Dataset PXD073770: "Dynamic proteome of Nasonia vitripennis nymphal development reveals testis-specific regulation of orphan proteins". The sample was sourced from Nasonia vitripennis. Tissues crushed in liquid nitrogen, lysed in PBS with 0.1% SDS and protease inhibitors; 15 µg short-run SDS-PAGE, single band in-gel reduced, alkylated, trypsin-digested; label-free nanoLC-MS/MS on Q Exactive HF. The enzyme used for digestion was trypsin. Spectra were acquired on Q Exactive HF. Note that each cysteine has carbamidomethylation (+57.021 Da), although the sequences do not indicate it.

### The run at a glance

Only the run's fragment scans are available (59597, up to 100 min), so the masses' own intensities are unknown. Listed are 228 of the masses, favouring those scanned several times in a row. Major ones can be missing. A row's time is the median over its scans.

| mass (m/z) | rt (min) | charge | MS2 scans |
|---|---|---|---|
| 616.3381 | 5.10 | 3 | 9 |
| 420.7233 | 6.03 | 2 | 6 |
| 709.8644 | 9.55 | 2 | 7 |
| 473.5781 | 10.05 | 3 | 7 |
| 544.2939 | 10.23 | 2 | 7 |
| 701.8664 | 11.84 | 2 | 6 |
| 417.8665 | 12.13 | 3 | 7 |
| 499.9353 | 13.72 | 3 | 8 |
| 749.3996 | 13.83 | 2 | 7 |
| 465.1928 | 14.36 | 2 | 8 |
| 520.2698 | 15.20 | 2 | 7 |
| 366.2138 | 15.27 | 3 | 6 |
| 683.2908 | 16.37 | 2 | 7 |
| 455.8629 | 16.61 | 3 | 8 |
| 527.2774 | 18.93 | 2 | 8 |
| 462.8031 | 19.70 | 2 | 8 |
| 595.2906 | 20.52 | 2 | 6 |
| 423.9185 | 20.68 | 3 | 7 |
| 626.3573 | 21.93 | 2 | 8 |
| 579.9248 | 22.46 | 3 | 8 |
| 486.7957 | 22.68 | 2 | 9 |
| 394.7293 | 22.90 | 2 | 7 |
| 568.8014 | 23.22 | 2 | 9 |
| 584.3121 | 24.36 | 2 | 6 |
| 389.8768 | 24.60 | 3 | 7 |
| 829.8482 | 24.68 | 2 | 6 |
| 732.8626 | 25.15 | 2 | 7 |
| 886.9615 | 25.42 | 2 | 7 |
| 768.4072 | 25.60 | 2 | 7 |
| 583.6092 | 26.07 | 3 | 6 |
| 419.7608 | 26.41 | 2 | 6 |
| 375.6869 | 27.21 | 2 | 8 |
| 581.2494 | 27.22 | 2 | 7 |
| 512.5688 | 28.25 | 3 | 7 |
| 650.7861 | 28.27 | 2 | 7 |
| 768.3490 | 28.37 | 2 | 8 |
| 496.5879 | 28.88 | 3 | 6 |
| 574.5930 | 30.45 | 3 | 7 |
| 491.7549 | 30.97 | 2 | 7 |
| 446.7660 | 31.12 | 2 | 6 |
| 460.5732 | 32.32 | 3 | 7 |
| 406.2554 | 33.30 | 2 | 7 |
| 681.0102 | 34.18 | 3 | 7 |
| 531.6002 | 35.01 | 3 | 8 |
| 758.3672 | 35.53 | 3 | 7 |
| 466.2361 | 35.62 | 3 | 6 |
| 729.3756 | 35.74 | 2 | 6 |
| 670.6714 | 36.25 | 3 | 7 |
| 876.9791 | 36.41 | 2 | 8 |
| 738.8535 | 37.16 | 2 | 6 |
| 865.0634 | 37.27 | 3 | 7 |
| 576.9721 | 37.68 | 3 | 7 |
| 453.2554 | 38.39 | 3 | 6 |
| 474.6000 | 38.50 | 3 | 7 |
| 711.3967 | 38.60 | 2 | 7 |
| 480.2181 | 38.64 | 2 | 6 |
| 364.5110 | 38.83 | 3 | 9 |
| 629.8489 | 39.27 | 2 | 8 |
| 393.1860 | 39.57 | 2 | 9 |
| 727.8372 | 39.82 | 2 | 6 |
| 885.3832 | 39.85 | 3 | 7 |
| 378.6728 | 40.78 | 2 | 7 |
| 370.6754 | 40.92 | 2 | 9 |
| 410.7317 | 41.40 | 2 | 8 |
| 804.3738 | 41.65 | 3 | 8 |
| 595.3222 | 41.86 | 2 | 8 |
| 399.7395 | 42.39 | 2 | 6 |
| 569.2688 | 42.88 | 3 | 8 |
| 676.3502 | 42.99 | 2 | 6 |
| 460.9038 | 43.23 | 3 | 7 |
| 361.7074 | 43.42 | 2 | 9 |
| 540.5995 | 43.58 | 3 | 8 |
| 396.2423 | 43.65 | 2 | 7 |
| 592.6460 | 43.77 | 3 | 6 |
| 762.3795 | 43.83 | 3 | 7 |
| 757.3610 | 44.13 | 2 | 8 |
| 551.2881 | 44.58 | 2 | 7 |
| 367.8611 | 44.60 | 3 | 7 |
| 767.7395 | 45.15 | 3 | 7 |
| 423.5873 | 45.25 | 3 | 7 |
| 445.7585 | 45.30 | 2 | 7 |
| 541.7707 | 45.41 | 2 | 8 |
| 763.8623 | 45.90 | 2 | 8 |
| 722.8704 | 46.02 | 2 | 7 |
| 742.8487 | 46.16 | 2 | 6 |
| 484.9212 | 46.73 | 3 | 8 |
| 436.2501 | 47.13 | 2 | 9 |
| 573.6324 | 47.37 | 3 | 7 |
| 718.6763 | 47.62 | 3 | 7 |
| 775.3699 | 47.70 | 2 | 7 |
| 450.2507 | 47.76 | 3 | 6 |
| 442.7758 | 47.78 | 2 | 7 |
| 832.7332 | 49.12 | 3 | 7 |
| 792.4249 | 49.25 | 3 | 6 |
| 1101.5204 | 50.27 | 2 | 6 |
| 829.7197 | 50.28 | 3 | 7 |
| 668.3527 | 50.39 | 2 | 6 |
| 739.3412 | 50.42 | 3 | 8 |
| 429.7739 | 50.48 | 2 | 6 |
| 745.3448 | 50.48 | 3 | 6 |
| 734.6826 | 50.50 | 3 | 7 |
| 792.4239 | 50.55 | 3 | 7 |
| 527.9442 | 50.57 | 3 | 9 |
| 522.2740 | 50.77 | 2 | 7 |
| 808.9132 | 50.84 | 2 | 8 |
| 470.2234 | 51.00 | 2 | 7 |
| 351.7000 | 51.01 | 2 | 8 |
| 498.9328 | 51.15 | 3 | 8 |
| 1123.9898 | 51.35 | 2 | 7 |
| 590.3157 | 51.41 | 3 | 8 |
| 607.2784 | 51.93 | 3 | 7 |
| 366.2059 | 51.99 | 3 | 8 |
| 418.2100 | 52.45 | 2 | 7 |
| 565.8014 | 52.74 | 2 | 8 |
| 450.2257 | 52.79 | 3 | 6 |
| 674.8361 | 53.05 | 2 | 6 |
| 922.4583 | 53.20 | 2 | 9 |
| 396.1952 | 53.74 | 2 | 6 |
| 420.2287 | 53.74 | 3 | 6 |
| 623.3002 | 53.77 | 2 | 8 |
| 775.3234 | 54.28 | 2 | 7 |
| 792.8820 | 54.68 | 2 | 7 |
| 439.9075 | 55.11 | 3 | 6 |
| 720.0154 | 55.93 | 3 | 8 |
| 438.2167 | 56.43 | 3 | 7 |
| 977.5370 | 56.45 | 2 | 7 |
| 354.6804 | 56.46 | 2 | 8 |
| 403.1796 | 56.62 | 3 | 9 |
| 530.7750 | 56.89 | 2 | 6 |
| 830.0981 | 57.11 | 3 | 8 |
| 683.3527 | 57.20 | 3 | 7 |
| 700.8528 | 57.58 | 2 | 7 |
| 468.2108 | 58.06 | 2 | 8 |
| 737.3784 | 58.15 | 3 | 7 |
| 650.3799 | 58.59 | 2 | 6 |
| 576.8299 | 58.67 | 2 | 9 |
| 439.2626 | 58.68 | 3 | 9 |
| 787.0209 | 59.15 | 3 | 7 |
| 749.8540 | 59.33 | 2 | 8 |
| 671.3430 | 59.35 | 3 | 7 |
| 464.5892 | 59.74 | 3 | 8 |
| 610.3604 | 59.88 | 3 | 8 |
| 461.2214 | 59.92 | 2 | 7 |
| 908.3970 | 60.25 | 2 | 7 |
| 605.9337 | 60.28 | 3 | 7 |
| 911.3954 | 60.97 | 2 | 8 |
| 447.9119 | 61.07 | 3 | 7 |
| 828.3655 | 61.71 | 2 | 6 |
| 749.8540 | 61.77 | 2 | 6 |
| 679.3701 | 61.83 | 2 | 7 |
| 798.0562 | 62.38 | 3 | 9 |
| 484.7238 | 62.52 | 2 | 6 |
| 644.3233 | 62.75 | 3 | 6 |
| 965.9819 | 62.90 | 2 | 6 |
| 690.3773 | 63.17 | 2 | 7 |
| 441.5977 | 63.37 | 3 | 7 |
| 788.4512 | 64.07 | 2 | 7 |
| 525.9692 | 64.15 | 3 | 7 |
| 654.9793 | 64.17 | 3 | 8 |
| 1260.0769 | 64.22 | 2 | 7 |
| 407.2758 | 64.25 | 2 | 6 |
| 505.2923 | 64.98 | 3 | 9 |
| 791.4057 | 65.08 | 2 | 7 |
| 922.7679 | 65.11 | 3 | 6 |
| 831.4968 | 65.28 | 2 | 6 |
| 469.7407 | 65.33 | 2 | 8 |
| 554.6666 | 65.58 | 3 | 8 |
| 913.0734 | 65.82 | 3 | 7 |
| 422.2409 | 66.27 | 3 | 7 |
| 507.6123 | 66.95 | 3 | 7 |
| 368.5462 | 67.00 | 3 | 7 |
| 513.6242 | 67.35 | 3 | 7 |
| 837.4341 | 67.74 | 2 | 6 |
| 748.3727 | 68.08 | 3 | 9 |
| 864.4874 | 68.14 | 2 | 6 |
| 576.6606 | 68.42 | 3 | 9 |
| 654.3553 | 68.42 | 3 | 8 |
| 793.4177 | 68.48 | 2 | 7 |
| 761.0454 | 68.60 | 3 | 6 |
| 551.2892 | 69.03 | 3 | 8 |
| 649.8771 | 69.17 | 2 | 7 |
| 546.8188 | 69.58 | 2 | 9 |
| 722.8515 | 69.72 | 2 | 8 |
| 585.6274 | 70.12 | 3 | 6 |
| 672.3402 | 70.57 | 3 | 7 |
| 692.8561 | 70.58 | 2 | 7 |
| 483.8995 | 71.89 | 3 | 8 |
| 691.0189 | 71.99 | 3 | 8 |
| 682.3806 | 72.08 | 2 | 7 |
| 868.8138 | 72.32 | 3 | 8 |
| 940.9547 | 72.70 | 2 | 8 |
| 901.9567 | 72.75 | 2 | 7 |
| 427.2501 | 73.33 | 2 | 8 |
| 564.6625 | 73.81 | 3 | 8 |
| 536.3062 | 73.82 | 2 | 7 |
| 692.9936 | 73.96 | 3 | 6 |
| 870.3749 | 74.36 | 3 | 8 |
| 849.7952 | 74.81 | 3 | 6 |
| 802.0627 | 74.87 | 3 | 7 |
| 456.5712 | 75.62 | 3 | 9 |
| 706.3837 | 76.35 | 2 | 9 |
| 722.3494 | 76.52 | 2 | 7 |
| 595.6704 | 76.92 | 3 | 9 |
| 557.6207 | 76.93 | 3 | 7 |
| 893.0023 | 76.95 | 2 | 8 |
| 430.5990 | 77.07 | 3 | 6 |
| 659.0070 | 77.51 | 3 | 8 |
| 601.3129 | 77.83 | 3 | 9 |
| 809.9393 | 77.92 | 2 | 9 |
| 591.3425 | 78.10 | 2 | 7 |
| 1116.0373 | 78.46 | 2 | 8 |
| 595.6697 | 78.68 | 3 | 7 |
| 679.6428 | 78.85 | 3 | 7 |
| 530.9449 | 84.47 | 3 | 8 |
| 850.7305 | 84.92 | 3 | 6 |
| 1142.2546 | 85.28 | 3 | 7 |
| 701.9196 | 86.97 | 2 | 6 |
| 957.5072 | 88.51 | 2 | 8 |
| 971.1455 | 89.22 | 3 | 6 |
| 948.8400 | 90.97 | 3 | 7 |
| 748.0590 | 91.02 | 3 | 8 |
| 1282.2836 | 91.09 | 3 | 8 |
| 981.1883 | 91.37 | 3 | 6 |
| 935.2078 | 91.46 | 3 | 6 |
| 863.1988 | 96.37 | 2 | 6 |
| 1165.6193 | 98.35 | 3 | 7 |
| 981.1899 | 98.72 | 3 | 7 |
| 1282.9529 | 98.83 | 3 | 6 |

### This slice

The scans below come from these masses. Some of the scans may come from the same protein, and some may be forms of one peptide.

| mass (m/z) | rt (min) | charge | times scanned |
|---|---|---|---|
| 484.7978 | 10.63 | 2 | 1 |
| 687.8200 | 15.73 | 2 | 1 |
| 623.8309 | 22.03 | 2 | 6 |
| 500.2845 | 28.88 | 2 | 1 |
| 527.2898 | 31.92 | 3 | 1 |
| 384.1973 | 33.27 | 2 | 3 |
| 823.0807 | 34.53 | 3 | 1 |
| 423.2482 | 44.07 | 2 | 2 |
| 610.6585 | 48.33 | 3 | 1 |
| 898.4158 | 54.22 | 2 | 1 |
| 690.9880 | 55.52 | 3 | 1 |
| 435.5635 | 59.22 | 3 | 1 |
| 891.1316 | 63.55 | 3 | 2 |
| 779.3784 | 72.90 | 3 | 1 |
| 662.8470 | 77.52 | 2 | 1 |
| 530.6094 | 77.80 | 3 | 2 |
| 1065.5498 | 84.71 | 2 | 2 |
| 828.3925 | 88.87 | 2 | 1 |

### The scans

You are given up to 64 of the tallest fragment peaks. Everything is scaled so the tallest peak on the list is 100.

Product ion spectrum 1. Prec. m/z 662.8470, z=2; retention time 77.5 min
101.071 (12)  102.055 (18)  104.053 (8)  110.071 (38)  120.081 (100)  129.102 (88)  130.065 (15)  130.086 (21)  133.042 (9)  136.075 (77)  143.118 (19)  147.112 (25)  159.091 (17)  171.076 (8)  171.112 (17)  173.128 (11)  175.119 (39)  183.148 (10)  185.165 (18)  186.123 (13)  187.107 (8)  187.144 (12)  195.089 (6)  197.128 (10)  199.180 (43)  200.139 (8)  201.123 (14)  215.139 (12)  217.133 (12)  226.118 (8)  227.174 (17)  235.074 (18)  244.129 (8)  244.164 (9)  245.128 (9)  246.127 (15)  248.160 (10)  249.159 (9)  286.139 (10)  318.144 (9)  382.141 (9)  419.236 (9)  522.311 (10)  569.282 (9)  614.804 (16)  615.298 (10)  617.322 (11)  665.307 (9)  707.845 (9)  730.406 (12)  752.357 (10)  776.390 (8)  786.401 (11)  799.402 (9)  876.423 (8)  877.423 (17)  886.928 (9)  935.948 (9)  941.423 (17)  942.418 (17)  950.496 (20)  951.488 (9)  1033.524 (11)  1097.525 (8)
Call: no peptide assigned

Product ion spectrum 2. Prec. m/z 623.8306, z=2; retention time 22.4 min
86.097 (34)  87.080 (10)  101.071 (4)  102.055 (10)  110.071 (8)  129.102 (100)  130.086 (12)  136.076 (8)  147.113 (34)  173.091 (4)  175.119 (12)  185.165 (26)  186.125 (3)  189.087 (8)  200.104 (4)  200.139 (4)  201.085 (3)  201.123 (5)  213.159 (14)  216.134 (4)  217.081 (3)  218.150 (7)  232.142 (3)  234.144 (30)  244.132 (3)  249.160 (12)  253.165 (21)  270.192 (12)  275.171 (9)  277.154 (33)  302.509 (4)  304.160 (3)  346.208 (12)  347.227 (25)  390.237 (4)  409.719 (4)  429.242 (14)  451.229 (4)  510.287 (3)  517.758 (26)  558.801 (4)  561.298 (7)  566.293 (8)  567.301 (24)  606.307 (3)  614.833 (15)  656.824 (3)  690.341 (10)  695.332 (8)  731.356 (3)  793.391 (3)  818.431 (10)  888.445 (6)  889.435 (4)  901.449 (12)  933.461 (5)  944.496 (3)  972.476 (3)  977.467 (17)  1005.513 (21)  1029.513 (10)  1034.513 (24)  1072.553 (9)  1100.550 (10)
Call: LVTDKESEIGR (prob. 90%)
What each peak is: 86.10 (Imm-L/I); 517.76 (y(9)++); 185.17 (a(2)+); 567.30 (y(10)++); 1034.51 (y(9)+); 614.83 (p-H2O++); 213.16 (b(2)+); 175.12 (y(1)+); 102.06 (Imm-E); 690.34 (y(6)+); 818.43 (y(7)+); 1072.55 (b(10)+); 561.30 (y(5)+); 933.46 (y(8)+); 409.72 (y(7)++); 232.14 (y(2)+)
Further peaks fit a co-eluting peptide: LRPFSNGEAGAK [z=2] - 147.11 (y(1)+); 218.15 (y(2)+); 270.19 (b(2)+); 275.17 (y(3)+); 346.21 (y(4)+); 901.45 (b(8)+); 977.47 (y(10)+); 1029.51 (b(10)+); 1100.55 (b(11)+)

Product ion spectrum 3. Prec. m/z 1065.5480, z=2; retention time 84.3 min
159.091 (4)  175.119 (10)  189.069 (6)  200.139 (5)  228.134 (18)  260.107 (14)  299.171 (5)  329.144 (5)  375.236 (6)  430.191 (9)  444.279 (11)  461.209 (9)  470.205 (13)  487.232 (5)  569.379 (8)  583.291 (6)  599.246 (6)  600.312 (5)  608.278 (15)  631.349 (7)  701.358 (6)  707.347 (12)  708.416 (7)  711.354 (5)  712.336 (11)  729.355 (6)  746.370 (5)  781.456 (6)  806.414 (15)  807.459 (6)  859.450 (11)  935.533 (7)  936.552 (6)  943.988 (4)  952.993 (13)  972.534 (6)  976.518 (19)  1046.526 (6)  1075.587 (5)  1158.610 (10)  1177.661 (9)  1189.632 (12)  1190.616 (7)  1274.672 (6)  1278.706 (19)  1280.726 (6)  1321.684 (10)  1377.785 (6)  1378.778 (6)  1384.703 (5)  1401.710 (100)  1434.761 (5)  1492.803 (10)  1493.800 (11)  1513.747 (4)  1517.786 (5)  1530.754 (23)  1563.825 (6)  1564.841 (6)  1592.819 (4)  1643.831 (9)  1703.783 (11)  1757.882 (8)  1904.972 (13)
Call: MGIQGLM(ox)SYITNQNKFLR (prob. 45%) or anything else (prob. 55%)
What each peak is: 1530.75 (y(12)+); 1278.71 (y(10)-H2O+); 470.21 (b(5)-NH3+); 175.12 (y(1)+); 1643.83 (y(13)+); 583.29 (b(6)-NH3+); 729.36 (b(7)-H2O+); 189.07 (b(2)+); 1046.53 (b(10)-CH4SO+); 487.23 (b(5)+); 600.31 (b(6)+); 1513.75 (y(12)-NH3+)

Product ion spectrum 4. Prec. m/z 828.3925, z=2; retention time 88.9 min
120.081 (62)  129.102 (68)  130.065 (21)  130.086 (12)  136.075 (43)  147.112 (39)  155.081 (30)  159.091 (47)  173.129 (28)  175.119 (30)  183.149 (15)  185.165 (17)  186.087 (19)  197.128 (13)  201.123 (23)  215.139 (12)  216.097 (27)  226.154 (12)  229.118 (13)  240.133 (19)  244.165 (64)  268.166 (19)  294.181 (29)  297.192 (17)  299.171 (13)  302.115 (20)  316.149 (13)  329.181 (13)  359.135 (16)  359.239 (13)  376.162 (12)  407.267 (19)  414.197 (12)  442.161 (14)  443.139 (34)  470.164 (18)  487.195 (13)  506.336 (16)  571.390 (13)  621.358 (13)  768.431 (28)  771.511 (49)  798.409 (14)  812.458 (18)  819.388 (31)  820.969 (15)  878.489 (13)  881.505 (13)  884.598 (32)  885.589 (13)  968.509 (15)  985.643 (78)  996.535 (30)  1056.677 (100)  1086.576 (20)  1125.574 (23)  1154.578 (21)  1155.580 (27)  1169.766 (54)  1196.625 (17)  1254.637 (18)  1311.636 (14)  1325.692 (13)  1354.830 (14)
Call: QSEDAEDIFDVLFK (prob. 99%)
What each peak is: 129.10 (y(1)-H2O+); 120.08 (Imm-F); 147.11 (y(1)+); 443.14 (b(4)-NH3+); 819.39 (p-H2O++); 996.54 (y(8)+); 294.18 (y(2)+); 768.43 (y(6)+); 216.10 (b(2)+); 1125.57 (y(9)+); 407.27 (y(3)+); 1196.63 (y(10)+); 506.34 (y(4)+); 442.16 (b(4)-H2O+); 1311.64 (y(11)+); 881.51 (y(7)+); 621.36 (y(5)+); 130.09 (y(1)-NH3+)
Further peaks fit a co-eluting peptide: WDGQLATLSILVLAR [z=2] - 175.12 (y(1)+); 302.12 (b(2)+); 359.14 (b(3)+); 359.24 (y(3)+); 487.20 (b(4)+); 571.39 (y(5)+); 771.51 (y(7)+); 985.64 (y(9)+); 1056.68 (y(10)+); 1169.77 (y(11)+); 1354.83 (y(13)+)

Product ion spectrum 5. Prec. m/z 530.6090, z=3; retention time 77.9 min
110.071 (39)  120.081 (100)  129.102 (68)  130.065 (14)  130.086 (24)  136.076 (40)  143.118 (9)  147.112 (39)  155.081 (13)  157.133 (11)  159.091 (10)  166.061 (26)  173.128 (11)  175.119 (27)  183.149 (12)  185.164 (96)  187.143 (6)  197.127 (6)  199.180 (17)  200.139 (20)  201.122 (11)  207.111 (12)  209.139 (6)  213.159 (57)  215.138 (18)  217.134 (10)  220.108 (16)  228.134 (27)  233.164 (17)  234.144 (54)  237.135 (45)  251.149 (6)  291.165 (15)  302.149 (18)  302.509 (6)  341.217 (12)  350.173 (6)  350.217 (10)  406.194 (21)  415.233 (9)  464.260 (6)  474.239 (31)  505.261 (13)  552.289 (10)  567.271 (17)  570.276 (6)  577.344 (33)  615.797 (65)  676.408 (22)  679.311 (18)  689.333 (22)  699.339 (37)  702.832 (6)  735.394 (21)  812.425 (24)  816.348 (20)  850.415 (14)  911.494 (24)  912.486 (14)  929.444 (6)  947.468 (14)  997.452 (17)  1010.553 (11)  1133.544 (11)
Call: VLFPGFLHCLGDSK (prob. 99%)
What each peak is: 120.08 (Imm-F); 185.16 (a(2)+); 129.10 (y(1)-H2O+); 615.80 (y(11)++); 213.16 (b(2)+); 234.14 (y(2)+); 110.07 (Imm-H); 147.11 (y(1)+); 130.09 (y(1)-NH3+); 689.33 (y(12)++); 406.19 (y(4)+); 679.31 (y(6)+); 302.15 (internal FPG); 567.27 (y(10)++); 1133.54 (y(10)+); 552.29 (internal PGFLH); 415.23 (internal LFPG); 929.44 (y(8)+)

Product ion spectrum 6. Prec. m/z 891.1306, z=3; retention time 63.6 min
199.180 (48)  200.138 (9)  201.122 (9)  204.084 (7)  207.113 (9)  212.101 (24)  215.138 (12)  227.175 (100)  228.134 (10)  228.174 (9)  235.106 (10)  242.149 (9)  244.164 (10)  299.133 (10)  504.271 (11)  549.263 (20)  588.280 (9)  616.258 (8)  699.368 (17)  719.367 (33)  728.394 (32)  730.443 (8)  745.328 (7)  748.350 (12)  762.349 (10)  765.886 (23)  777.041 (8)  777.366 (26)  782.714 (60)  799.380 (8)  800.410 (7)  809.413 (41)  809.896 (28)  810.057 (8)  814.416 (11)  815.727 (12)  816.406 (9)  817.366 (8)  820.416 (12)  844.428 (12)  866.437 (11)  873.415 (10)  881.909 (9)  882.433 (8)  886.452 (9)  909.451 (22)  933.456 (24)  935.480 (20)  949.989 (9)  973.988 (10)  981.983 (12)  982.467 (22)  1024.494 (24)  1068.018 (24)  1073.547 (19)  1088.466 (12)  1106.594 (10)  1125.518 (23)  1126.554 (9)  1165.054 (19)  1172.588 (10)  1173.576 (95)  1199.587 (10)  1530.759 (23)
Call: LLVPNSTESISPVNSSIGKEDSLER (prob. 90%)
What each peak is: 227.18 (b(2)+); 1173.58 (y(22)++); 782.71 (y(22)+++); 199.18 (a(2)+); 809.41 (y(15)++); 933.46 (y(8)+); 212.10 (internal PN); 1068.02 (y(20)++); 1024.49 (y(19)++); 1530.76 (y(14)+); 765.89 (y(14)++); 909.45 (y(17)++); 1165.05 (y(22)-NH3++); 748.35 (y(6)+); 504.27 (y(4)+); 973.99 (y(18)++); 299.13 (internal PNS); 201.12 (internal SI); 800.41 (y(15)-H2O++)

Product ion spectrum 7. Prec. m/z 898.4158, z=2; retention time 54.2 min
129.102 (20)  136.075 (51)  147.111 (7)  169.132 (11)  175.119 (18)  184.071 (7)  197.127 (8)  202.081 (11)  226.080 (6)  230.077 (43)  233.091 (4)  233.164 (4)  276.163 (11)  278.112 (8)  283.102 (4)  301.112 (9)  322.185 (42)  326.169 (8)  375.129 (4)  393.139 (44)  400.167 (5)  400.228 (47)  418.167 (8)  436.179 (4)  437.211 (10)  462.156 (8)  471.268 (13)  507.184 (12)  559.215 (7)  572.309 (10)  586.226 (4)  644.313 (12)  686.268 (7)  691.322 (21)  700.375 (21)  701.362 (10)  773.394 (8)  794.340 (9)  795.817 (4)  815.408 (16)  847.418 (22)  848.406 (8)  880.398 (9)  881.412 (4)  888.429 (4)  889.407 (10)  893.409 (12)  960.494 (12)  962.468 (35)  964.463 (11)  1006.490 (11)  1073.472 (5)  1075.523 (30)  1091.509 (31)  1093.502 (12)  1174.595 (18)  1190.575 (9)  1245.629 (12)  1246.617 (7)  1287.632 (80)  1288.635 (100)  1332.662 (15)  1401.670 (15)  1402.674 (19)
Call: ENGYSAVDLGVATDQEK (prob. 90%)
What each peak is: 136.08 (Imm-Y); 1075.52 (y(10)+); 847.42 (y(8)+); 691.32 (y(6)+); 129.10 (y(1)-H2O+); 1174.60 (y(11)+); 1332.66 (y(13)+); 960.49 (y(9)+); 1245.63 (y(12)+); 889.41 (p-H2O++); 301.11 (b(3)+); 147.11 (y(1)+); 226.08 (b(2)-H2O+); 283.10 (b(3)-H2O+)

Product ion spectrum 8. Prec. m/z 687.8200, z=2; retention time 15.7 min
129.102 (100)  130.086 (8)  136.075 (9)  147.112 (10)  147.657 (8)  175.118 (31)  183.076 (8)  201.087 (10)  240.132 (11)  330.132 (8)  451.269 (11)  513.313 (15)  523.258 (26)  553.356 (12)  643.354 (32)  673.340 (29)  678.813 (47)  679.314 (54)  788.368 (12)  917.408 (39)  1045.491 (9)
Call: EAEKEDCPQIR (prob. 99%)
What each peak is: 679.31 (p-NH3++); 678.81 (p-H2O++); 917.41 (y(7)+); 175.12 (y(1)+); 673.34 (y(5)+); 523.26 (y(8)++); 513.31 (y(4)+); 788.37 (y(6)+); 201.09 (b(2)+); 1045.49 (y(8)+); 183.08 (b(2)-H2O+); 330.13 (b(3)+)

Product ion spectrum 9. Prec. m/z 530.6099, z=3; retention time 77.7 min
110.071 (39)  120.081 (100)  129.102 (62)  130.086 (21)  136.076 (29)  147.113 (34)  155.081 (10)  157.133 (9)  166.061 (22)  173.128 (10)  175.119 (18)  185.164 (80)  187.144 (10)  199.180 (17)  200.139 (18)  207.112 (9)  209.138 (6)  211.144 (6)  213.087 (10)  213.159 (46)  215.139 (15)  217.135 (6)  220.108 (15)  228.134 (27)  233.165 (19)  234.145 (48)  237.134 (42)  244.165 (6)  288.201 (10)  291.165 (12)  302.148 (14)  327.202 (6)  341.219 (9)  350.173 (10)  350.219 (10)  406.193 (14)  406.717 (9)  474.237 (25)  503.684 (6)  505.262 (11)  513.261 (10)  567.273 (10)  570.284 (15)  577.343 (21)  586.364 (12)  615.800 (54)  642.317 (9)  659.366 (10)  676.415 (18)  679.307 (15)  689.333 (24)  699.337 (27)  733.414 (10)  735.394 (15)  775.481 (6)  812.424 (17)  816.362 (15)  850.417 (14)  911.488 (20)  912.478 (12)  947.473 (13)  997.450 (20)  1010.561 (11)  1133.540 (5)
The same precursor as scan 5 and at about the same time. The peaks in common include scan 5's y(1)+, y(2)+, y(4)+, y(6)+, y(10)+, y(10)++, y(11)++ and y(12)++.
Call: VLFPGFLHCLGDSK (prob. 99%)
What each peak is: 120.08 (Imm-F); 185.16 (a(2)+); 129.10 (y(1)-H2O+); 615.80 (y(11)++); 234.15 (y(2)+); 213.16 (b(2)+); 110.07 (Imm-H); 147.11 (y(1)+); 689.33 (y(12)++); 130.09 (y(1)-NH3+); 816.36 (y(7)+); 679.31 (y(6)+); 302.15 (internal FPG); 406.19 (y(4)+); 155.08 (internal PG); 567.27 (y(10)++); 1133.54 (y(10)+)

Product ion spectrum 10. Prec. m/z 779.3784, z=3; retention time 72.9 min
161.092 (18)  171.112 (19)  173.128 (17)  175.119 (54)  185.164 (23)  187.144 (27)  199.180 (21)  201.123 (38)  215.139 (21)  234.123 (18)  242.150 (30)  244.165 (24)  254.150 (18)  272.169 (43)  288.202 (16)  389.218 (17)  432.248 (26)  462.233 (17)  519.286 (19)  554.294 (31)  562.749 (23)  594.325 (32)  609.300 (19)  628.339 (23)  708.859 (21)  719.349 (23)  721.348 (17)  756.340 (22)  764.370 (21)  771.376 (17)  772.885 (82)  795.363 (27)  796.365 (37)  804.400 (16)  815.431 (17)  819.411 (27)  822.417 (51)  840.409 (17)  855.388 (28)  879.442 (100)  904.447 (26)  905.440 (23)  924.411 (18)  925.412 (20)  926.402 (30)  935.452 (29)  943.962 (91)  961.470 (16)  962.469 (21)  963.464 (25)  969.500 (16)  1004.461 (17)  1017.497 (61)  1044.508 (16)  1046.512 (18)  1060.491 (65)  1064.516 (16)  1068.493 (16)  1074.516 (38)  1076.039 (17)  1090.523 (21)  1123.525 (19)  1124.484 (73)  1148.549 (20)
Call: TSNFENVQNDVSGLREELER (prob. 90%)
What each peak is: 879.44 (y(15)++); 943.96 (y(16)++); 772.89 (y(13)++); 1017.50 (y(17)++); 175.12 (y(1)+); 822.42 (y(14)++); 1074.52 (y(18)++); 594.33 (y(10)++); 935.45 (y(16)-NH3++); 764.37 (y(13)-NH3++); 708.86 (y(12)++); 161.09 (a(2)+)

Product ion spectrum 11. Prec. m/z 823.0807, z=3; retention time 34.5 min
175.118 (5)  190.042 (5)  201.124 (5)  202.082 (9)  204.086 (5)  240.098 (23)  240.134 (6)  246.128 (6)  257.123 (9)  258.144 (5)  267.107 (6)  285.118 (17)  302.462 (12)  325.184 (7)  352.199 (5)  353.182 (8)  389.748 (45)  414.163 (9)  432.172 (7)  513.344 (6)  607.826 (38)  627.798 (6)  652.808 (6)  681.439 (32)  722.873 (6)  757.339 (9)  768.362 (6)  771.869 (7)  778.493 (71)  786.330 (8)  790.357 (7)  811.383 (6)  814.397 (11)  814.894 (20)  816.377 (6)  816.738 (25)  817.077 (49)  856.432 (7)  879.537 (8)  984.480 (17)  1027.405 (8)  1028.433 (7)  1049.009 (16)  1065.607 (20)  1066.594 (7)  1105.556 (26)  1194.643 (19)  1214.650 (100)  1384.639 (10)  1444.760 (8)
Call: QQIEQECEKVEGETPPAPIRK selected as M+1 (prob. 90%)
What each peak is: 778.49 (y(7)+); 817.08 (p-NH3+++); 389.75 (y(7)++); 681.44 (y(6)+); 1105.56 (y(19)++); 816.74 (p-H2O+++); 240.10 (b(2)-NH3+); 1065.61 (y(10)+); 1194.64 (y(11)+); 984.48 (y(17)++); 1049.01 (y(18)++); 257.12 (b(2)+); 1027.41 (b(8)-H2O+); 353.18 (b(3)-NH3+); 879.54 (y(8)+); 513.34 (y(4)+); 240.13 (internal EK-H2O); 627.80 (b(10)-H2O++); 352.20 (b(3)-H2O+); 258.14 (internal EK)

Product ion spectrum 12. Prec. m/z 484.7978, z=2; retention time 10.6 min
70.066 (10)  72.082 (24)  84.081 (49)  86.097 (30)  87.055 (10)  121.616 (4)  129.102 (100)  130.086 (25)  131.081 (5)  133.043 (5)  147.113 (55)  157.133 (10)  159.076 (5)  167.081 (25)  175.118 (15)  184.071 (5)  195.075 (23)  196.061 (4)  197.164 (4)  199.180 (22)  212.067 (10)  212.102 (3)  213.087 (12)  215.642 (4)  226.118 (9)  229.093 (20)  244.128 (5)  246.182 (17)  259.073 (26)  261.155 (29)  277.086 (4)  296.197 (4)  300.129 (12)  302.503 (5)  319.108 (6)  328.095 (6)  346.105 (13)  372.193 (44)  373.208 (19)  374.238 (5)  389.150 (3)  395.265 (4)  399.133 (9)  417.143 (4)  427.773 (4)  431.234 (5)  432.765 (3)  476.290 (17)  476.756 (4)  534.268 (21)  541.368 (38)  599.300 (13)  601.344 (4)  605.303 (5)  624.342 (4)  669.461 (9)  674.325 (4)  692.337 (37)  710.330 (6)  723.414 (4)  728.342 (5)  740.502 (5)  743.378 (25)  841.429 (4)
Call: NNAKPVVVK (prob. 99%)
What each peak is: 129.10 (y(1)-H2O+); 147.11 (y(1)+); 84.08 (Imm-K-NH3); 541.37 (y(5)+); 130.09 (y(1)-NH3+); 72.08 (Imm-V); 229.09 (b(2)+); 246.18 (y(2)+); 476.29 (p-NH3++); 300.13 (b(3)+); 70.07 (Imm-P); 212.07 (b(2)-NH3+); 87.06 (a(1)+); 669.46 (y(6)+); 740.50 (y(7)+); 395.27 (internal PVVV); 427.77 (y(8)++); 723.41 (b(7)+); 296.20 (internal PVV); 624.34 (b(6)+)

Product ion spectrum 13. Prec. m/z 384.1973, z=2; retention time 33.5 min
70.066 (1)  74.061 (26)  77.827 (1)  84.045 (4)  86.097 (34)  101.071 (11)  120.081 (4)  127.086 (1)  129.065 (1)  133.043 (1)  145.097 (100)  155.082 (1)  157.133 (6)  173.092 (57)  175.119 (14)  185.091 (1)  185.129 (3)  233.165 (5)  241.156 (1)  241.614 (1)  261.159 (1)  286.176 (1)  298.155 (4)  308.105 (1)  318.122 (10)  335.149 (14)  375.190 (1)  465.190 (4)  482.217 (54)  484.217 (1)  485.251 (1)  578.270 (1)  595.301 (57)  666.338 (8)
Call: no confident match

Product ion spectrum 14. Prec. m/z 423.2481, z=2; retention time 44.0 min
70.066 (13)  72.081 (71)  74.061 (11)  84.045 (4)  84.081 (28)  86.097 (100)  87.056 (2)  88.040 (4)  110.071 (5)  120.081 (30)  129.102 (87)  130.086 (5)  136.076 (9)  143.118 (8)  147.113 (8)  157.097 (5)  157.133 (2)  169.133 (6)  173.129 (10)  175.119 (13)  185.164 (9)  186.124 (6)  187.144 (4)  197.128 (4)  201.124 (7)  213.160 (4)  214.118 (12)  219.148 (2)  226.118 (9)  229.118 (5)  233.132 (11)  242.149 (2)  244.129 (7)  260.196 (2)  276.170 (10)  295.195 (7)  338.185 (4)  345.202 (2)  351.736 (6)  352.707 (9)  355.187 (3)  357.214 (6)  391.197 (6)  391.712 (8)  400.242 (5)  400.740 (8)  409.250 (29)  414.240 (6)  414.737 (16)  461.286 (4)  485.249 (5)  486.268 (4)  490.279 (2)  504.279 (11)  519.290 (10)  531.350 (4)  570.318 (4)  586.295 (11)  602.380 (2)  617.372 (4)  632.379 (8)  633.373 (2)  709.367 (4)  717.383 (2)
Call: NVKLM(ox)PK (prob. 45%) or anything else (prob. 55%)
What each peak is: 86.10 (Imm-L/I); 129.10 (y(1)-H2O+); 72.08 (Imm-V); 84.08 (Imm-K-NH3); 414.74 (p-NH3++); 70.07 (Imm-P); 214.12 (b(2)+); 504.28 (y(4)+); 632.38 (y(5)+); 147.11 (y(1)+); 244.13 (y(4)-NH3++); 414.24 (p-H2O++); 391.20 (y(3)+); 186.12 (a(2)+); 130.09 (y(1)-NH3+); 87.06 (a(1)+); 219.15 (b(4)-H2O++)

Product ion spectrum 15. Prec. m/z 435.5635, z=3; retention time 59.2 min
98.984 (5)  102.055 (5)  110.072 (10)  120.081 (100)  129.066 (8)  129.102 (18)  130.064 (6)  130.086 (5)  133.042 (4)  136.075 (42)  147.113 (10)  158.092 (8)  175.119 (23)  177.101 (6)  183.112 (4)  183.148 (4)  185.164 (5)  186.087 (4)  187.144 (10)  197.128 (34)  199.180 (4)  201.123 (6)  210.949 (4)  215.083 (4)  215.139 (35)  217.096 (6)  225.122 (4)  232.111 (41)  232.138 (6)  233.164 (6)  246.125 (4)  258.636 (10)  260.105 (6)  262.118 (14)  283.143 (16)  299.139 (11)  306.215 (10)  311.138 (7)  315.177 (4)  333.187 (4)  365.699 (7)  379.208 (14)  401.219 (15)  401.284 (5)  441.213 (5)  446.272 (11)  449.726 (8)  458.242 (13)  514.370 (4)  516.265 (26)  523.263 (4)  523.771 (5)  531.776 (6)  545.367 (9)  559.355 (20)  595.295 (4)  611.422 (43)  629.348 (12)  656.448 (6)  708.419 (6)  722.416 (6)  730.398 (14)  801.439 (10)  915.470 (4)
Call: EIFNATIHFGR (prob. 99%)
What each peak is: 120.08 (Imm-F); 215.14 (a(2)+); 516.27 (y(4)+); 175.12 (y(1)+); 401.22 (y(7)++); 379.21 (y(3)+); 730.40 (y(6)+); 262.12 (internal FN); 458.24 (y(8)++); 629.35 (y(5)+); 110.07 (Imm-H); 801.44 (y(7)+); 258.64 (y(4)++); 158.09 (y(1)-NH3+); 449.73 (y(8)-NH3++); 365.70 (y(6)++); 232.14 (y(2)+); 531.78 (y(9)++); 102.06 (a(1)+); 915.47 (y(8)+); 225.12 (b(2)-H2O+); 315.18 (y(5)++); 186.09 (internal NA); 523.26 (y(9)-NH3++)

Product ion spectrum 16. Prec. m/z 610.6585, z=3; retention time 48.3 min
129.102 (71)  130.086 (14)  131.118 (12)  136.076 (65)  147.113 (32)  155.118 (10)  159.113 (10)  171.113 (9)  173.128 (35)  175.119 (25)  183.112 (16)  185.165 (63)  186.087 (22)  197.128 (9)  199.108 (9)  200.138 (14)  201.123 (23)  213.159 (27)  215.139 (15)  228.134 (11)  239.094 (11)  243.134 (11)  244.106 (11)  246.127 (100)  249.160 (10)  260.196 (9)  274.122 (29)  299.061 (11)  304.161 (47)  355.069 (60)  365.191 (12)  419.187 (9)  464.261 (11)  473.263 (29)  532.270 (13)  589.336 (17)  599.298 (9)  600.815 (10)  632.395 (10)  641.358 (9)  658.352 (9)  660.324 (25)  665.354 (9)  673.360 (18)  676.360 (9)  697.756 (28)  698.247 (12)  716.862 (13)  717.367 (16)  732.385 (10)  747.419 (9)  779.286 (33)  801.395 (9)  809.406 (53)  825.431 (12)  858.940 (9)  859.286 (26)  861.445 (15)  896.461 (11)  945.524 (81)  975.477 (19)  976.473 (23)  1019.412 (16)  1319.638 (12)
Call: LVGQISEKDQSLLDER (prob. 99%)
What each peak is: 185.17 (a(2)+); 809.41 (y(14)++); 304.16 (y(2)+); 213.16 (b(2)+); 175.12 (y(1)+); 660.32 (y(11)++); 976.47 (y(8)+ isotope); 975.48 (y(8)+); 717.37 (y(12)++ isotope); 532.27 (y(4)+); 716.86 (y(12)++); 1319.64 (y(11)+); 732.39 (y(6)+); 858.94 (y(15)++); 419.19 (y(3)+)

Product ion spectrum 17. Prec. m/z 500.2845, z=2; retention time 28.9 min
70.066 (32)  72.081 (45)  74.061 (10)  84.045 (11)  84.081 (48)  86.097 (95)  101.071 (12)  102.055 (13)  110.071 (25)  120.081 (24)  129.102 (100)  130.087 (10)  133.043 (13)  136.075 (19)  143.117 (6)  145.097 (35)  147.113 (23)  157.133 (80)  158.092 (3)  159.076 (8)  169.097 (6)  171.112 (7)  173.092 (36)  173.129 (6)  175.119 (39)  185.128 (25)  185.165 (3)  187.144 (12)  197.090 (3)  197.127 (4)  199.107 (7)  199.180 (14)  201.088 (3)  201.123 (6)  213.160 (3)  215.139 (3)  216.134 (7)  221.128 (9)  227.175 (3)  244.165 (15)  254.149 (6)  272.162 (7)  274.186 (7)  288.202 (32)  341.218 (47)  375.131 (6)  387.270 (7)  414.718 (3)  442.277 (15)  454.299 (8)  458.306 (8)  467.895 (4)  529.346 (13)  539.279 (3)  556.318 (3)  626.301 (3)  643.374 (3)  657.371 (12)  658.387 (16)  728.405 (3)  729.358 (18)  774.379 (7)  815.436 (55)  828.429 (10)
Call: AISATNPGIR (prob. 99%)
What each peak is: 86.10 (Imm-L/I); 157.13 (a(2)+); 815.44 (y(8)+); 175.12 (y(1)+); 70.07 (Imm-P); 288.20 (y(2)+); 185.13 (b(2)+); 244.17 (a(3)+); 442.28 (y(4)+); 657.37 (y(6)+); 74.06 (Imm-T); 272.16 (b(3)+); 254.15 (b(3)-H2O+); 158.09 (y(1)-NH3+); 728.41 (y(7)+); 556.32 (y(5)+)
Further peaks fit a co-eluting peptide: TAVCDIPPK [z=2] - 147.11 (y(1)+); 173.09 (b(2)+); 341.22 (y(3)+); 454.30 (y(4)+); 729.36 (y(6)+); 828.43 (y(7)+)

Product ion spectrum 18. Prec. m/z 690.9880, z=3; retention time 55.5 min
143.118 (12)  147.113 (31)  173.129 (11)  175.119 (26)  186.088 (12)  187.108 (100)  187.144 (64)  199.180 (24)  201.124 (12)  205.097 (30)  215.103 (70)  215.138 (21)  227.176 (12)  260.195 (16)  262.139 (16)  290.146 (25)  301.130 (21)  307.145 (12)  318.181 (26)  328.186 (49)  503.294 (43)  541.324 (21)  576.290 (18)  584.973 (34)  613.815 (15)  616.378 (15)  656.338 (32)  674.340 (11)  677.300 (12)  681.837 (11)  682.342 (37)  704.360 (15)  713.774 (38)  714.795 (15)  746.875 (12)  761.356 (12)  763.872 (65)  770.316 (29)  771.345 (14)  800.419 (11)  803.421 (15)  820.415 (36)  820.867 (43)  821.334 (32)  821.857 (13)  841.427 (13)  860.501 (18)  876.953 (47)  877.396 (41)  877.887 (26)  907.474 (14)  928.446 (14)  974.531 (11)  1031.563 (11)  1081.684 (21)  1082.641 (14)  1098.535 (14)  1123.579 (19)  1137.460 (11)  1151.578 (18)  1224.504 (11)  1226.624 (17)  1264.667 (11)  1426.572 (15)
Call: FGILTISDSCSENKNDDR (prob. 99%)
What each peak is: 877.40 (y(15)++); 713.77 (y(12)++); 205.10 (b(2)+); 770.32 (y(13)++); 318.18 (b(3)+); 175.12 (y(1)+); 290.15 (y(2)+); 1426.57 (y(12)+); 761.36 (y(6)+); 1137.46 (y(9)+); 1224.50 (y(10)+)

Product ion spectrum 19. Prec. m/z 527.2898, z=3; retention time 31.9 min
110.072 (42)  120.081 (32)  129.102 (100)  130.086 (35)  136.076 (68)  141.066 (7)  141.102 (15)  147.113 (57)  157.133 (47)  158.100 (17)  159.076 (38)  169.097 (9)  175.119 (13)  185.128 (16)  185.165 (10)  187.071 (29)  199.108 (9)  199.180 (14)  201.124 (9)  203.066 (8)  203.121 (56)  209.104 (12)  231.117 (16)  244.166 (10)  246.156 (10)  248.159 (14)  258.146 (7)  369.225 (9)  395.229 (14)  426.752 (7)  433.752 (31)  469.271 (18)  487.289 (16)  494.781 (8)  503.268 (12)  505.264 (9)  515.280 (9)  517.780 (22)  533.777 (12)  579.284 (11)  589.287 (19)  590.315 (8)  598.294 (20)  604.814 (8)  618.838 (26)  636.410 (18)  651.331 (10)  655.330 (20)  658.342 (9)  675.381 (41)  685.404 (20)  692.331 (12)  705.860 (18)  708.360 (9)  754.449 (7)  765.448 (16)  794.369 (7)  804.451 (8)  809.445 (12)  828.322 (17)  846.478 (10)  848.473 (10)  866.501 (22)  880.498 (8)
Call: MVLGGLEAGHKPGSVK (prob. 70%) or anything else (prob. 30%)
What each peak is: 129.10 (y(1)-H2O+); 147.11 (y(1)+); 203.12 (a(2)+); 110.07 (Imm-H); 675.38 (y(14)++); 130.09 (y(1)-NH3+); 618.84 (y(13)++); 487.29 (y(5)+); 231.12 (b(2)+); 880.50 (y(9)+)

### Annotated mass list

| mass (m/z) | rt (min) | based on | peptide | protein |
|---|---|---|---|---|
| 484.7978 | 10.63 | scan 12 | NNAKPVVVK | MoaB/Mog domain-containing protein (A0A7M7QWC9) |
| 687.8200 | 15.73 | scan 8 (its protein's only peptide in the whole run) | EAEKEDCPQIR | N-acetyltransferase domain-containing protein (A0A7M7HGU6) (rests on one peptide) |
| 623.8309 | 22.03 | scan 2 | LVTDKESEIGR | MoaB/Mog domain-containing protein (A0A7M7QWC9) |
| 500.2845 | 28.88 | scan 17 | AISATNPGIR | TOG domain-containing protein (A0A7M7QK67) |
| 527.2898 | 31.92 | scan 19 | MVLGGLEAGHKPGSVK (uncertain) | MoaB/Mog domain-containing protein (A0A7M7QWC9), if the peptide is right |
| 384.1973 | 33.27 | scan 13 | unknown | - |
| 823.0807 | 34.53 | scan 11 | QQIEQECEKVEGETPPAPIRK selected as M+1 | TOG domain-containing protein (A0A7M7QK67) |
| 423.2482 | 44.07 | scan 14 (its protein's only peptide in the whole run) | NVKLM(ox)PK (only a guess) | tRNA-splicing endonuclease subunit Sen54 N-terminal domain-containing protein (A0A7M6UF57), if the peptide is right (rests on one peptide) |
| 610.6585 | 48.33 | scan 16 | LVGQISEKDQSLLDER | TOG domain-containing protein (A0A7M7QK67) |
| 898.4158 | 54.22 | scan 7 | ENGYSAVDLGVATDQEK | MoaB/Mog domain-containing protein (A0A7M7QWC9) |
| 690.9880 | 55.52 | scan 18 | FGILTISDSCSENKNDDR | MoaB/Mog domain-containing protein (A0A7M7QWC9) |
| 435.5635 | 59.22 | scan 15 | EIFNATIHFGR | MoaB/Mog domain-containing protein (A0A7M7QWC9) |
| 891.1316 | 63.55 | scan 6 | LLVPNSTESISPVNSSIGKEDSLER | TOG domain-containing protein (A0A7M7QK67) |
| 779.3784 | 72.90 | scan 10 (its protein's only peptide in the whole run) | TSNFENVQNDVSGLREELER | Uncharacterized protein (A0A7M7GDD0) (rests on one peptide) |
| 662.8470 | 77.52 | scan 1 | unknown | - |
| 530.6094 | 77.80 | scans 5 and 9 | VLFPGFLHCLGDSK | TOG domain-containing protein (A0A7M7QK67) |
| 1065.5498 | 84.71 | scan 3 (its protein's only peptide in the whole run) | MGIQGLM(ox)SYITNQNKFLR (only a guess) | XPG N-terminal domain-containing protein (A0A7M7GCG3), if the peptide is right (rests on one peptide) |
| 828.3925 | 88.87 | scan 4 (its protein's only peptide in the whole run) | QSEDAEDIFDVLFK | CHK kinase-like domain-containing protein (A0A7M7G328) (rests on one peptide) |

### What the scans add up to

- Scans 2, 7, 12, 15 and 18: 5 peptides of MoaB/Mog domain-containing protein (A0A7M7QWC9). These scans cover residues 6-23, 31-41, 426-442, 478-488 and 539-547 of its 629 residues. Scan 19 may belong here too.
- Scans 5, 6, 9, 11, 16 and 17: 5 peptides of TOG domain-containing protein (A0A7M7QK67). These scans cover residues 748-757, 788-808, 933-946, 1378-1393 and 1576-1600 of its 1992 residues.